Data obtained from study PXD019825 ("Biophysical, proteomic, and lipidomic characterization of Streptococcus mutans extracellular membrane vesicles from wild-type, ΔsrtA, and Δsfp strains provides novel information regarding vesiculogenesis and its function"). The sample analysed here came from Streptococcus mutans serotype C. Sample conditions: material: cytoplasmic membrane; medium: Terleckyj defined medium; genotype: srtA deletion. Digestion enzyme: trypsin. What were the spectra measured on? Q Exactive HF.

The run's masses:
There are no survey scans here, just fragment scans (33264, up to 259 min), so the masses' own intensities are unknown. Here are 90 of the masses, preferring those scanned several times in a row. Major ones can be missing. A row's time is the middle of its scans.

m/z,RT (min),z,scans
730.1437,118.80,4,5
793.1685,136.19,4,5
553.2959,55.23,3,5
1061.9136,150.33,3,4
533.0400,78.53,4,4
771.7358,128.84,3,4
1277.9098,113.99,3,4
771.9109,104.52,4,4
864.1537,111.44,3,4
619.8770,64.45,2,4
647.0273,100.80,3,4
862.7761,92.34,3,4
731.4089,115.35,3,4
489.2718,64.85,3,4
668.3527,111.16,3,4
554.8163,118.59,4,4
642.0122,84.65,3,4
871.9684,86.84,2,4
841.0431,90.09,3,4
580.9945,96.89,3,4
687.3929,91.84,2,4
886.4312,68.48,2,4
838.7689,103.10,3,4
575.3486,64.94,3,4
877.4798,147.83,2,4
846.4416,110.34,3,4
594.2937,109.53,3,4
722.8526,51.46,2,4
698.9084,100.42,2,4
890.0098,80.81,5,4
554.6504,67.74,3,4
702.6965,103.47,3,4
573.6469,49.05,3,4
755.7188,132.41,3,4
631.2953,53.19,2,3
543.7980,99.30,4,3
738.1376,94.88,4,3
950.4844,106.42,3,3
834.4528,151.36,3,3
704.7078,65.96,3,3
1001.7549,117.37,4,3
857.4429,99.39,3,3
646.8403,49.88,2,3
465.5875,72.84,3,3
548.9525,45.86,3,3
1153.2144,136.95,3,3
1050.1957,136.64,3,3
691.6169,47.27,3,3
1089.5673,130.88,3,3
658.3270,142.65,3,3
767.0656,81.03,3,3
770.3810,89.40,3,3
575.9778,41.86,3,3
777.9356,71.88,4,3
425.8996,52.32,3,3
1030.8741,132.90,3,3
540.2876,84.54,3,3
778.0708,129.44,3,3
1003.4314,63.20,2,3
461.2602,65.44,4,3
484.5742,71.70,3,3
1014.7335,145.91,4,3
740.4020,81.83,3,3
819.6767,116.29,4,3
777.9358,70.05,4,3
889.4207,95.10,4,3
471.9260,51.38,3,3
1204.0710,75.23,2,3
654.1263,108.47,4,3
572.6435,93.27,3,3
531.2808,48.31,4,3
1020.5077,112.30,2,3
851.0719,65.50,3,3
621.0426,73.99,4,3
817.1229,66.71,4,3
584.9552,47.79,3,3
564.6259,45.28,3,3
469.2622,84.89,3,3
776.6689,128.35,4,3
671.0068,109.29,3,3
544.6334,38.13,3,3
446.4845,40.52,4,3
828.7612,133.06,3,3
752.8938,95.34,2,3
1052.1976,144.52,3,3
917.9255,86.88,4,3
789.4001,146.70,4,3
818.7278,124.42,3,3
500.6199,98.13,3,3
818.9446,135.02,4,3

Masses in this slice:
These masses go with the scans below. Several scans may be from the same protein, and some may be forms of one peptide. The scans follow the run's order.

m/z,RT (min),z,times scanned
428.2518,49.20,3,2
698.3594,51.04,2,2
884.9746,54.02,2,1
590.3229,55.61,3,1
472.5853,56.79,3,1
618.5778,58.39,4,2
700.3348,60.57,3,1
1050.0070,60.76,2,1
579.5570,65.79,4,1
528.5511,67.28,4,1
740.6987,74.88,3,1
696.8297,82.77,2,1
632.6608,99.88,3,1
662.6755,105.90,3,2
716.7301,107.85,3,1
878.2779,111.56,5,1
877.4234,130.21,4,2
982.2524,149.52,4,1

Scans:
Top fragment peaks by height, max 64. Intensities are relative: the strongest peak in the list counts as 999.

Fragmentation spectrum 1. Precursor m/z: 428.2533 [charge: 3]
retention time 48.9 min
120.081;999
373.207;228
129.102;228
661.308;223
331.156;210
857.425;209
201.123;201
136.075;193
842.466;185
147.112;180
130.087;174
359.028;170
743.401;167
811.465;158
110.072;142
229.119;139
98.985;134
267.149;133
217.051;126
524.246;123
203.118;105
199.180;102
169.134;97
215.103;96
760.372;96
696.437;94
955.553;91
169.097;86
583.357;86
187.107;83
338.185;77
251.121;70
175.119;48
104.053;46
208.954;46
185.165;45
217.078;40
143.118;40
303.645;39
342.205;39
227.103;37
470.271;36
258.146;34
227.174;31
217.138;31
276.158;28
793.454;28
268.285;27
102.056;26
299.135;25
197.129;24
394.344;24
Best candidate: VDLLVVRDPEK, probability 90%
Protein: Universal stress protein (IGS65_009305, A0AAX1K329)
Fragment ions: 102.056: immonium E, 129.102: y1-H2O+, 130.087: y1-NH3+, 147.112: y1+, 187.107: y3++, 215.103: b2+, 258.146: y2-H2O+, 276.158: y2+, 373.207: y3+, 470.271: int(VVRD), 743.401: y6+, 842.466: y7+, 955.553: y8+
Probable co-eluting peptide: FFMPVHGEYR, charge 3, m/z 428.21; its peaks: 175.119: y1+, 524.246: y4+, 661.308: y5+, 760.372: y6+, 857.425: y7+

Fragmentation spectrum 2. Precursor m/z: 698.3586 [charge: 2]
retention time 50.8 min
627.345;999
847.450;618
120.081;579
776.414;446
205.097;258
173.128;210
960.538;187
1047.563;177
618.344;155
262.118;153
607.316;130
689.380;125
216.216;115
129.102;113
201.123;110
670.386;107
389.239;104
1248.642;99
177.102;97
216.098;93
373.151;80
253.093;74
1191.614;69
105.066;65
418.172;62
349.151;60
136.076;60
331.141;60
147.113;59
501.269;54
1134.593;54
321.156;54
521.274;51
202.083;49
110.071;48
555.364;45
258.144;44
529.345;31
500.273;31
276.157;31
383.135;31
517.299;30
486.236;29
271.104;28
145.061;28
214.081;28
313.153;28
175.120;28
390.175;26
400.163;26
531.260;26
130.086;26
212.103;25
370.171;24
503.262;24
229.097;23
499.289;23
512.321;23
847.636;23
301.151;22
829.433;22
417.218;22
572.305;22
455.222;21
Best candidate: FGGSSLASATQLEK, probability 99%
Protein: Aspartokinase (akh, Q8DSM8)
Fragment ions: 120.081: immonium F, 129.102: y1-H2O+, 130.086: y1-NH3+, 145.061: int(GS), 147.113: y1+, 173.128: int(SL-CO), 177.102: a2+, 201.123: int(SL), 202.083: int(GGS), 205.097: b2+, 258.144: y2-H2O+, 262.118: b3+, 276.157: y2+, 301.151: int(ATQ), 321.156: a4+, 331.141: b4-H2O+, 349.151: b4+, 389.239: y3+, 418.172: b5-H2O+, 499.289: y4-H2O+, 500.273: y4-NH3+, 517.299: y4+, 531.260: b6-H2O+, 618.344: y5+, 689.380: y6+, 776.414: y7+, 829.433: y8-H2O+, 847.450: y8+, 960.538: y9+, 1047.563: y10+, 1134.593: y11+, 1191.614: y12+, 1248.642: y13+

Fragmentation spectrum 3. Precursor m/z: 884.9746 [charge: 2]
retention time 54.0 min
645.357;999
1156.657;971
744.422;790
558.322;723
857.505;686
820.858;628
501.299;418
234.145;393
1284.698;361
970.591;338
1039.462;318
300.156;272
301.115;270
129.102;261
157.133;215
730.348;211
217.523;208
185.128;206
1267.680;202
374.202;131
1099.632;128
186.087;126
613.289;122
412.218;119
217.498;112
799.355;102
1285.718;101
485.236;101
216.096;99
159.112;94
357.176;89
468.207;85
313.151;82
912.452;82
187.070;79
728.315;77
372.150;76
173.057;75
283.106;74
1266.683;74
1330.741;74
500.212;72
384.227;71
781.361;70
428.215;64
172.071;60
Best candidate: LAN[Deamidated]GQQGEIIVSGPAVSK, probability 99%
Protein: D-alanine--D-alanyl carrier protein ligase (dltA, Q53526)
Fragment ions: 129.102: y1-H2O+, 157.133: a2+, 173.057: int(N[Deamidated]G), 185.128: b2+, 186.087: int(GQ), 187.070: int(AN[Deamidated]), 234.145: y2+, 300.156: b3+, 301.115: int(N[Deamidated]GQ), 313.151: int(SGPA), 357.176: b4+, 372.150: int(AN[Deamidated]GQ), 428.215: int(QGEI), 468.207: b5-NH3+, 485.236: b5+, 501.299: y5+, 558.322: y6+, 613.289: b6+, 645.357: y7+, 744.422: y8+, 799.355: b8+, 857.505: y9+, 912.452: b9+, 970.591: y10+, 1099.632: y11+, 1156.657: y12+, 1266.683: y13-H2O+, 1267.680: y13-NH3+, 1284.698: y13+

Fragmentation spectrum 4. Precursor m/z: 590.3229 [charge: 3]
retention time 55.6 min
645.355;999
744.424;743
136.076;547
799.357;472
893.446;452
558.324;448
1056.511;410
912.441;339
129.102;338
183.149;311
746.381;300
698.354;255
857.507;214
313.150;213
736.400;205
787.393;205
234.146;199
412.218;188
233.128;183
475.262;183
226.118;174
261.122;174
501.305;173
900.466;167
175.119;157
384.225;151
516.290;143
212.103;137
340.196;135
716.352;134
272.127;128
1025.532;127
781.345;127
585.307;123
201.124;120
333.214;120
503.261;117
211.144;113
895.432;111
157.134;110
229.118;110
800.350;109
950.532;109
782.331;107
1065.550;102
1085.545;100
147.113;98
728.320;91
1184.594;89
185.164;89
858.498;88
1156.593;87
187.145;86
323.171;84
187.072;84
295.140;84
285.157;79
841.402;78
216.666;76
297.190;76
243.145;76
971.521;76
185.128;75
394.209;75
Same neutral mass as scan 3, at another charge, but 2 min later. The peaks in common include scan 3's b8+, b9+, y2+, y5+, y6+, y7+, y8+ and y9+.
Best candidate: LAN[Deamidated]GQQGEIIVSGPAVSK, probability 75%; alternatively LANGQQ[Deamidated]GEIIVSGPAVSK, probability 10%; alternatively LANGQ[Deamidated]QGEIIVSGPAVSK, probability 10%
Positional isomers that this scan does not fully resolve.
Protein: D-alanine--D-alanyl carrier protein ligase (dltA, Q53526)
Fragment ions, taking the likeliest candidate: 129.102: y1-H2O+, 147.113: y1+, 157.134: a2+, 185.128: b2+, 226.118: int(GPA), 234.146: y2+, 313.150: int(SGPA), 333.214: y3+, 501.305: y5+, 558.324: y6+, 645.355: y7+, 744.424: y8+, 781.345: b8-H2O+, 782.331: b8-NH3+, 799.357: b8+, 857.507: y9+, 912.441: b9+, 1025.532: b10+

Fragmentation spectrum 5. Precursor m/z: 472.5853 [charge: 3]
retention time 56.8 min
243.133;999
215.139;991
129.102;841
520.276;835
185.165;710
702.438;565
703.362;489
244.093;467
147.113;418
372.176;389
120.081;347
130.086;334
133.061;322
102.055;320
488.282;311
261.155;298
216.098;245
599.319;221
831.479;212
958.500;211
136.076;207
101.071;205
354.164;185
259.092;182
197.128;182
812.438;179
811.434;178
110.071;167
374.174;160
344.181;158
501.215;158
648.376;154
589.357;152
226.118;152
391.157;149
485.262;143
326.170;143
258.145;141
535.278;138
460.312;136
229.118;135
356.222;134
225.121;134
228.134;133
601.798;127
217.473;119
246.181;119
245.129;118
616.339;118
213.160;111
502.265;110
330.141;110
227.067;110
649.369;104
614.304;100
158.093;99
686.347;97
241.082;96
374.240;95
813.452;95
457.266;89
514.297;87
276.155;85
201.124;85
Best candidate: IELEEVSQNLNK, probability 99%
Protein: D-alanine--D-alanyl carrier protein ligase (dltA, Q53526)
Fragment ions: 101.071: immonium Q, 102.055: immonium E, 129.102: y1-H2O+, 130.086: y1-NH3+, 147.113: y1+, 215.139: a2+, 225.121: b2-H2O+, 243.133: b2+, 261.155: y2+, 330.141: int(SQN), 354.164: int(ELE-H2O), 356.222: b3+, 372.176: int(ELE), 374.240: y3+, 457.266: a4+, 485.262: b4+, 488.282: y4+, 501.215: int(ELEE), 599.319: y5-NH3+, 614.304: b5+, 616.339: y5+, 686.347: y6-NH3+, 703.362: y6+

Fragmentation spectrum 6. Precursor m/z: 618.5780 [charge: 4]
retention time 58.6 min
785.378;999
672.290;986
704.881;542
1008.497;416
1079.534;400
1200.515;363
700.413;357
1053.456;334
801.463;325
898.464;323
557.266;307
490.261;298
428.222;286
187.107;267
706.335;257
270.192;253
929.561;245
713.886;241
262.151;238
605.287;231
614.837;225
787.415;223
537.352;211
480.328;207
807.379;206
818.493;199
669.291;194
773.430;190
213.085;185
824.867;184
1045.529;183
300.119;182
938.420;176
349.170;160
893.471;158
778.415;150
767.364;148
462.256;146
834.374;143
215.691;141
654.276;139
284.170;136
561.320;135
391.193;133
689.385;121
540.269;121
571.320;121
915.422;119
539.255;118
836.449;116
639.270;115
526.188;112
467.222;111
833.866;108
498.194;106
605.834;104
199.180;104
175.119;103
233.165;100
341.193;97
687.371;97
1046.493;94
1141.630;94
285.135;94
Best candidate: RLPIGYTKPDSPTFIIDESGHK, probability 99%
Protein: D-alanine--D-alanyl carrier protein ligase (dltA, Q53526)
Fragment ions: 175.119: b3-H2O++, 213.085: int(PD), 270.192: b2+, 284.170: y2+, 300.119: int(PDS), 341.193: y3+, 428.222: y4+, 480.328: b4+, 490.261: int(YTKP), 537.352: b5+, 539.255: y5-H2O+, 557.266: y5+, 571.320: b10++, 605.834: b11-H2O++, 614.837: b11++, 654.276: y6-H2O+, 672.290: y6+, 687.371: int(PTFIID), 700.413: b6+, 704.881: b13-H2O++, 713.886: b13++, 767.364: y7-H2O+, 778.415: b14-H2O++, 785.378: y7+, 787.415: b14++, 801.463: b7+, 898.464: y8+, 929.561: b8+, 1045.529: y9+, 1141.630: b10+

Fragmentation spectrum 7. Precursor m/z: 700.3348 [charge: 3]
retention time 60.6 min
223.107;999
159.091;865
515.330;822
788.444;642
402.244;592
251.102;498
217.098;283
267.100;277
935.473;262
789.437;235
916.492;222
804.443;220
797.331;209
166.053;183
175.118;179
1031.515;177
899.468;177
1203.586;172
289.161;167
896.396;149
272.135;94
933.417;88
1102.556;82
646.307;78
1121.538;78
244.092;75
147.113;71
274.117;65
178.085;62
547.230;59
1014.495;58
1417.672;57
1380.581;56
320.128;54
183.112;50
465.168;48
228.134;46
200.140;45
Best candidate: SYTSDKDVTADQSWIINR, probability 90%
Protein: Aspartokinase (akh, Q8DSM8)
Fragment ions: 159.091: immonium W, 175.118: y1+, 200.140: int(IN-CO), 223.107: a2+, 228.134: int(IN), 244.092: int(DQ), 251.102: b2+, 272.135: y2-NH3+, 274.117: int(SW), 289.161: y2+, 402.244: y3+, 515.330: y4+, 788.444: y6+, 797.331: b7+, 896.396: b8+, 899.468: y7-NH3+, 916.492: y7+, 1014.495: y8-NH3+, 1031.515: y8+, 1102.556: y9+, 1380.581: b13-H2O+

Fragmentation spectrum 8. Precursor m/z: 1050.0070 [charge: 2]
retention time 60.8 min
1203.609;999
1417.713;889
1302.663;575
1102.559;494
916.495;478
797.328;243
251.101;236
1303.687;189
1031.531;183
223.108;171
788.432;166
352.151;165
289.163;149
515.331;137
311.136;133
The same neutral mass as scan 7, at another charge and at about the same time. Recurring here: that scan's b2+, b7+, y2+, y4+, y6+, y7+, y8+ and y9+.
Best candidate: SYTSDKDVTADQSWIINR, probability 99%
Protein: Aspartokinase (akh, Q8DSM8)
Fragment ions: 223.108: a2+, 251.101: b2+, 289.163: y2+, 352.151: b3+, 515.331: y4+, 788.432: y6+, 797.328: b7+, 916.495: y7+, 1031.531: y8+, 1102.559: y9+, 1203.609: y10+, 1302.663: y11+, 1417.713: y12+

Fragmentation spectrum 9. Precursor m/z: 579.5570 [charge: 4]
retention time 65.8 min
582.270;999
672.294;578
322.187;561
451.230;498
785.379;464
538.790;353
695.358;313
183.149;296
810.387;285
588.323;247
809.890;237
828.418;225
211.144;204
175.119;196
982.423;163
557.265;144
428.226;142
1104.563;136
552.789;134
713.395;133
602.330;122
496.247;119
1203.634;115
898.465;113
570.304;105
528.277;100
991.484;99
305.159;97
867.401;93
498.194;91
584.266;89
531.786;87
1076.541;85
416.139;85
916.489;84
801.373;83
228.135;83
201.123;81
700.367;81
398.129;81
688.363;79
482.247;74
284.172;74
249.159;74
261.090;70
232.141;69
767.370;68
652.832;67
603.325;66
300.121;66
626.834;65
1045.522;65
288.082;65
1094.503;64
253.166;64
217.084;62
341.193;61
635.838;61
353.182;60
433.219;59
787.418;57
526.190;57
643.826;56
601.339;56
Relative to scan 6, this peptide measures about 156.08 Da lighter. The peaks in common include that scan's y2+, y3+, y4+, y5+, y6+, y7+, y8+ and y9+. Moved by the same mass, divided by the ion's charge: scan 6's b13++ to 635.838 (b12++ here).
Best candidate: LPIGYTKPDSPTFIIDESGHK, probability 90%
Protein: D-alanine--D-alanyl carrier protein ligase (dltA, Q53526)
Fragment ions: 183.149: a2+, 211.144: b2+, 284.172: y2+, 300.121: int(PDS), 341.193: y3+, 428.226: y4+, 528.277: b10-NH3++, 557.265: y5+, 626.834: b12-H2O++, 635.838: b12++, 672.294: y6+, 700.367: b13-H2O++, 767.370: y7-H2O+, 785.379: y7+, 898.465: y8+, 1045.522: y9+, 1076.541: b20-NH3++
Probable co-eluting peptide: LREEGKDYIVQDGDIMEFR, charge 4, m/z 579.03; its peaks: 175.119: y1+, 322.187: y2+, 451.230: y3+, 582.270: y4+, 695.358: y5+, 713.395: b6+, 810.387: y6+, 828.418: b7+, 867.401: y7+, 982.423: y8+, 991.484: b8+, 1104.563: b9+, 1203.634: b10+

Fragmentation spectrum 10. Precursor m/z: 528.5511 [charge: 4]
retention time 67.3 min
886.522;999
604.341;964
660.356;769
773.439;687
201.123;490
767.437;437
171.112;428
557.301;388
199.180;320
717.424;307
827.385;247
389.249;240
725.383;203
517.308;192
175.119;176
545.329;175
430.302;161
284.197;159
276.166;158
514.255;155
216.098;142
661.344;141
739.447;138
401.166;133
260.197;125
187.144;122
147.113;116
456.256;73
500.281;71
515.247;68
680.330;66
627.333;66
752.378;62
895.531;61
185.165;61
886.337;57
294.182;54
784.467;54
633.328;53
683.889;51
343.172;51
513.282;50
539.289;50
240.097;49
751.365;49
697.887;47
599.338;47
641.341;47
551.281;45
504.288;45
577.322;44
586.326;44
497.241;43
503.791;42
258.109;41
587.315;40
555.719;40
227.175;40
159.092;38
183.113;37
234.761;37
Best candidate: GRELTPIKEQEIISQLTR, probability 99%
Protein: Aspartokinase (akh, Q8DSM8)
Fragment ions: 175.119: y1+, 276.166: y2+, 343.172: b3+, 389.249: y3+, 456.256: b4+, 500.281: y4-NH3+, 503.791: b9-H2O++, 515.247: int(KEQE), 517.308: y4+, 539.289: b5-H2O+, 557.301: b5+, 586.326: y5-H2O+, 587.315: y5-NH3+, 604.341: y5+, 641.341: b11++, 697.887: b12++, 717.424: y6+, 725.383: int(PIKEQE), 739.447: a7+, 767.437: b7+, 895.531: b8+
Probable co-eluting peptide: AVLIDDGLIK, charge 2, m/z 528.82; its peaks: 147.113: y1+, 171.112: b2+, 260.197: y2+, 284.197: b3+, 430.302: y4+, 545.329: y5+, 627.333: b6+, 660.356: y6+, 773.439: y7+, 886.522: y8+

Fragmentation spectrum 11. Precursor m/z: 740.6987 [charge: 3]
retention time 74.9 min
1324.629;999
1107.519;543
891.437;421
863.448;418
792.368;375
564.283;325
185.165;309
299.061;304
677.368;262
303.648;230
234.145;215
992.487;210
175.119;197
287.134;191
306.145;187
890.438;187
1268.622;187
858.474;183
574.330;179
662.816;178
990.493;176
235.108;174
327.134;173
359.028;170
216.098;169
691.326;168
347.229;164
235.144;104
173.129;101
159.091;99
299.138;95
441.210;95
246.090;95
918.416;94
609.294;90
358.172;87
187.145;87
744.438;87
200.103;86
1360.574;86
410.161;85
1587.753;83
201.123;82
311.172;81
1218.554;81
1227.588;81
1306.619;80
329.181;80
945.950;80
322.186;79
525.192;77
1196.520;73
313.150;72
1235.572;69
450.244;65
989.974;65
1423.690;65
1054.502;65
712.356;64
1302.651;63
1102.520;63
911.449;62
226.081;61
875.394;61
Best candidate: no peptide assigned

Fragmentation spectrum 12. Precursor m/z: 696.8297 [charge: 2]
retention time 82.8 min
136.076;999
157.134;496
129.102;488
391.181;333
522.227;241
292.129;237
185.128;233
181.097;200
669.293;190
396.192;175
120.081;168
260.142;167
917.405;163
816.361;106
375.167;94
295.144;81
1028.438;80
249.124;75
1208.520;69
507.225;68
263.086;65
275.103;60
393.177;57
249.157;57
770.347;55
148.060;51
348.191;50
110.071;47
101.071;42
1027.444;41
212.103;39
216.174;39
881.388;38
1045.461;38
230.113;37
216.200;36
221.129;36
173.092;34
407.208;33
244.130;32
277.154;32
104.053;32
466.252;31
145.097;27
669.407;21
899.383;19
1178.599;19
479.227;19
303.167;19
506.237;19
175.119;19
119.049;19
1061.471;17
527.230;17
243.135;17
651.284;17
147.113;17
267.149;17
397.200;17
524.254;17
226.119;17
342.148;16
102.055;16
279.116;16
Best candidate: ALYQTFFMKDE, probability 99%
Protein: Aspartokinase (akh, Q8DSM8)
Fragment ions: 101.071: immonium Q, 102.055: immonium E, 104.053: immonium M, 120.081: immonium F, 136.076: immonium Y, 148.060: y1+, 157.134: a2+, 185.128: b2+, 212.103: int(QT-H2O), 221.129: int(TF-CO), 230.113: int(QT), 244.130: int(KD), 249.124: int(TF), 260.142: int(MK), 263.086: y2+, 267.149: int(FF-CO), 277.154: int(LY), 279.116: int(FM), 292.129: int(YQ), 295.144: int(FF), 348.191: b3+, 375.167: int(MKD), 391.181: y3+, 393.177: int(YQT), 396.192: int(TFF), 407.208: int(FMK), 522.227: y4+, 524.254: int(QTFF), 527.230: int(TFFM), 651.284: y5-H2O+, 669.293: y5+, 816.361: y6+, 899.383: y7-H2O+, 917.405: y7+, 1027.444: y8-H2O+, 1028.438: y8-NH3+, 1045.461: y8+, 1208.520: y9+

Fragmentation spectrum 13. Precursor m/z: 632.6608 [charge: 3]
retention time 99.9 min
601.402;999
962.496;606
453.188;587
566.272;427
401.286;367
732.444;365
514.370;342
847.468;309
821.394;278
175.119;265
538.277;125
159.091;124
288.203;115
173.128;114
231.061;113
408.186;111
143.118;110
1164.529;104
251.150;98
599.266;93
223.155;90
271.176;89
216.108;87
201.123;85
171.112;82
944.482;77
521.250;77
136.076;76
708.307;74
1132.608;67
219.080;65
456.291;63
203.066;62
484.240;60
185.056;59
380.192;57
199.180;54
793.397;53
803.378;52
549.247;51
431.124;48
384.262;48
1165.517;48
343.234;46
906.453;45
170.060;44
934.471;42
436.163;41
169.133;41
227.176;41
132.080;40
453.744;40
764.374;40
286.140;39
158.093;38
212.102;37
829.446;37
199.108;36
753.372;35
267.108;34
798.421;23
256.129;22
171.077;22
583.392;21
Best candidate: WEHIPTGIDDMSIILR, probability 99%
Protein: Aspartokinase (akh, Q8DSM8)
Fragment ions: 143.118: int(GI-CO), 158.093: y1-NH3+, 159.091: immonium W, 171.112: int(GI), 173.128: int(SI-CO), 175.119: y1+, 199.108: int(PT), 199.180: int(II-CO), 201.123: int(SI), 203.066: int(DD-CO), 219.080: int(MS), 223.155: int(HI-CO), 227.176: int(II), 231.061: int(DD), 251.150: int(HI), 256.129: int(PTG), 267.108: int(EH), 271.176: y2-NH3+, 286.140: int(GID), 288.203: y2+, 380.192: int(EHI), 384.262: y3-NH3+, 401.286: y3+, 453.188: b3+, 484.240: int(PTGID), 514.370: y4+, 538.277: a4+, 566.272: b4+, 583.392: y5-H2O+, 599.266: int(PTGIDD), 601.402: y5+, 732.444: y6+, 764.374: b6+, 793.397: a7+, 803.378: b7-H2O+, 821.394: b7+, 847.468: y7+, 934.471: b8+, 944.482: y8-H2O+, 962.496: y8+, 1132.608: y10+, 1164.529: b10+

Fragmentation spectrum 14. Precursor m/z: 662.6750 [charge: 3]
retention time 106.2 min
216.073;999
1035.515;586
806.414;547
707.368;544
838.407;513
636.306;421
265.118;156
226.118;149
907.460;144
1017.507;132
Best candidate: EHVDLIMLGATGLNAFER, probability 90%
Protein: Universal stress protein (IGS65_009305, A0AAX1K329)
Fragment ions: 226.118: y3++, 636.306: y5+, 707.368: b6+, 806.414: y7+, 838.407: b7+, 907.460: y8+, 1017.507: y10-H2O+, 1035.515: y10+

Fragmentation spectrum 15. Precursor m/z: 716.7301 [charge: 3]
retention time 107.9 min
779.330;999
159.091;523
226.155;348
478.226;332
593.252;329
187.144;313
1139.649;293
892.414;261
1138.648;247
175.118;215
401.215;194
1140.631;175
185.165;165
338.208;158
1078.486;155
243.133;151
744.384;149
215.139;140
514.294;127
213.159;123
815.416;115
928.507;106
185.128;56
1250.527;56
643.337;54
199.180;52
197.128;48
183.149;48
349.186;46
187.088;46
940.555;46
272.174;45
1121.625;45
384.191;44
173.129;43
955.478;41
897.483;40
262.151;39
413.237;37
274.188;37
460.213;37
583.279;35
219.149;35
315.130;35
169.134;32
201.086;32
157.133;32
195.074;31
Best candidate: [Gln->pyro-Glu]-QIIEFGNPKPLLATEIPER, probability 99%
Protein: Universal stress protein (IGS65_009305, A0AAX1K329)
Fragment ions: 175.118: y1+, 197.128: a2+, 338.208: b3+, 384.191: y3-NH3+, 401.215: y3+, 514.294: y4+, 643.337: y5+, 744.384: y6+, 815.416: y7+, 897.483: y16-NH3++, 928.507: y8+, 1121.625: y10-NH3+, 1138.648: y10+, 1139.649: y10+ isotope
Probable co-eluting peptide: VLAEMTQQGDWIWDESSR, charge 3, m/z 717.67; its peaks: 213.159: b2+, 262.151: y2+, 413.237: b4+, 478.226: y4+, 593.252: y5+, 779.330: y6+, 892.414: y7+, 1078.486: y8+

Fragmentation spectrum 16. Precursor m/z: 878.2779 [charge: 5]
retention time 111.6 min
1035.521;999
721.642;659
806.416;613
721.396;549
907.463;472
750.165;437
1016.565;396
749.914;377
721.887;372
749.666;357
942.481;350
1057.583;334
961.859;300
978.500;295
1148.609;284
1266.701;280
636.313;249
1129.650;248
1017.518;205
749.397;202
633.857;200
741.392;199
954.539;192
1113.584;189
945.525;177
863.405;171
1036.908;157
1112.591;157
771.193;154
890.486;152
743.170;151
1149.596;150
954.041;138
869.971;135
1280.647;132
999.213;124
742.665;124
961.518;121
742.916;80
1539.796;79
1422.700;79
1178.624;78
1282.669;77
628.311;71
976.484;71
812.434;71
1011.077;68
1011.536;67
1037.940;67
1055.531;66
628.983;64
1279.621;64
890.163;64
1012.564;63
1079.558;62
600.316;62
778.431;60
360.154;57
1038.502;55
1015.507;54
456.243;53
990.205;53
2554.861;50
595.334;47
Relative to scan 14, this peptide measures about 2401.35 Da heavier. Recurring here: scan 14's y5+, y7+, y8+ and y10+.
Best candidate: VRQIIEFGNPKPLLATEIPEREHVDLIMLGATGLNAFER, probability 90%
Protein: Universal stress protein (IGS65_009305, A0AAX1K329)
Fragment ions: 636.313: y5+, 749.397: y6+, 806.416: y7+, 890.163: b23+++, 907.463: y8+, 945.525: b17-NH3++, 954.041: b17++, 954.539: b17++ isotope, 961.518: b25+++, 961.859: b25+++ isotope, 978.500: y9+, 999.213: b26+++, 1017.518: y10-H2O+, 1035.521: y10+, 1036.908: b27+++, 1057.583: b9+, 1148.609: y11+, 1279.621: y12+
Probable co-eluting peptide: FTELHLAEDILSAVAK, charge 2, m/z 878.98; its peaks: 628.311: b5+, 741.392: b6+, 812.434: b7+, 1016.565: y10+, 1129.650: y11+, 1266.701: y12+, 1282.669: b11+, 1539.796: b14+

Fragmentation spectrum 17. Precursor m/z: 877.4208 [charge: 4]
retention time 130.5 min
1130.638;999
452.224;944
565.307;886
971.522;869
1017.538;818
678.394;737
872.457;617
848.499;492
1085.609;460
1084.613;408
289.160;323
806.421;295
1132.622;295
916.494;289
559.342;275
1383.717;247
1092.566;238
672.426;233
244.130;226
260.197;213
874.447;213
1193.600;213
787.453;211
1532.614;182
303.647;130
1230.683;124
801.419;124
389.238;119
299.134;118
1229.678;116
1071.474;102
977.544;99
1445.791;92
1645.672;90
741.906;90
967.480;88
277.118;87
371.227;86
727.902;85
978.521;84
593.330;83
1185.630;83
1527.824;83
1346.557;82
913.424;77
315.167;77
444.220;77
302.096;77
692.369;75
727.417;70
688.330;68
Best candidate: TAAAFFEFEGLPAYHTGDLGSMTDEGLLLYGGR, probability 90%
Protein: D-alanine--D-alanyl carrier protein ligase (dltA, Q53526)
Fragment ions: 244.130: b3+, 289.160: y3+, 302.096: int(DEG), 315.167: b4+, 444.220: b5-H2O+, 452.224: y4+, 565.307: y5+, 678.394: y6+, 848.499: y8+, 977.544: y9+, 1071.474: b10+, 1092.566: y10+, 1193.600: y11+

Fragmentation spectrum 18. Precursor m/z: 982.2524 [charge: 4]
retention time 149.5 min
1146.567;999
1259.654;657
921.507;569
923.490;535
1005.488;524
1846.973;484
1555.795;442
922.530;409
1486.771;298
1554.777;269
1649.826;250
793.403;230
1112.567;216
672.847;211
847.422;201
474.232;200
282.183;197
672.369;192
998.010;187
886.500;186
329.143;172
Best candidate: IKDMIATIENFAQEQAEFPVYNILGEIHTYGELK with an M+1 precursor, probability 55%
Protein: D-alanine--D-alanyl carrier protein ligase (dltA, Q53526), if the peptide is right
Fragment ions: 329.143: int(AQE), 474.232: int(PVYN), 672.369: b6+, 847.422: y7+, 886.500: b8+, 923.490: y16++, 1112.567: b10-NH3+, 1146.567: y10+, 1259.654: y11+, 1486.771: y13+, 1649.826: y14+

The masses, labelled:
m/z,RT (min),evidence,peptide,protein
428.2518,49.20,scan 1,VDLLVVRDPEK,Universal stress protein (A0AAX1K329)
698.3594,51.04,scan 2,FGGSSLASATQLEK,akh
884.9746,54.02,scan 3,LAN[Deamidated]GQQGEIIVSGPAVSK,dltA
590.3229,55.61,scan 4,LAN[Deamidated]GQQGEIIVSGPAVSK (site uncertain),dltA
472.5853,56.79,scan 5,IELEEVSQNLNK,dltA
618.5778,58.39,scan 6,RLPIGYTKPDSPTFIIDESGHK,dltA
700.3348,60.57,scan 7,SYTSDKDVTADQSWIINR,akh
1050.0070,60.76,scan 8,SYTSDKDVTADQSWIINR,akh
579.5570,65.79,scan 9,LPIGYTKPDSPTFIIDESGHK,dltA
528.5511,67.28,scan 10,GRELTPIKEQEIISQLTR,akh
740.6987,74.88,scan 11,unknown,-
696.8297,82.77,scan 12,ALYQTFFMKDE,akh
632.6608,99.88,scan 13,WEHIPTGIDDMSIILR,akh
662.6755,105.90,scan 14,EHVDLIMLGATGLNAFER,Universal stress protein (A0AAX1K329)
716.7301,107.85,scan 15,[Gln->pyro-Glu]-QIIEFGNPKPLLATEIPER,Universal stress protein (A0AAX1K329)
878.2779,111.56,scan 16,VRQIIEFGNPKPLLATEIPEREHVDLIMLGATGLNAFER,Universal stress protein (A0AAX1K329)
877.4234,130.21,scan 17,TAAAFFEFEGLPAYHTGDLGSMTDEGLLLYGGR,dltA
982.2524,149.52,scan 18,IKDMIATIENFAQEQAEFPVYNILGEIHTYGELK with an M+1 precursor (uncertain),"dltA, if the peptide is right"

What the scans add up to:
- Scans 1, 14, 15 and 16: 4 peptides of Universal stress protein (IGS65_009305, A0AAX1K329). These scans cover residues 83-121 and 137-147 of its 149 residues.
- Scans 2, 7, 8, 10, 12 and 13: 5 peptides of Aspartokinase (akh, Q8DSM8). These scans cover residues 6-19, 58-75, 338-371 and 442-452 of its 452 residues.
- Scans 3, 4, 5, 6, 9 and 17: 5 peptides of D-alanine--D-alanyl carrier protein ligase (dltA, Q53526). These scans cover residues 324-363, 372-404 and 416-427 of its 516 residues. Scan 18 may belong here too.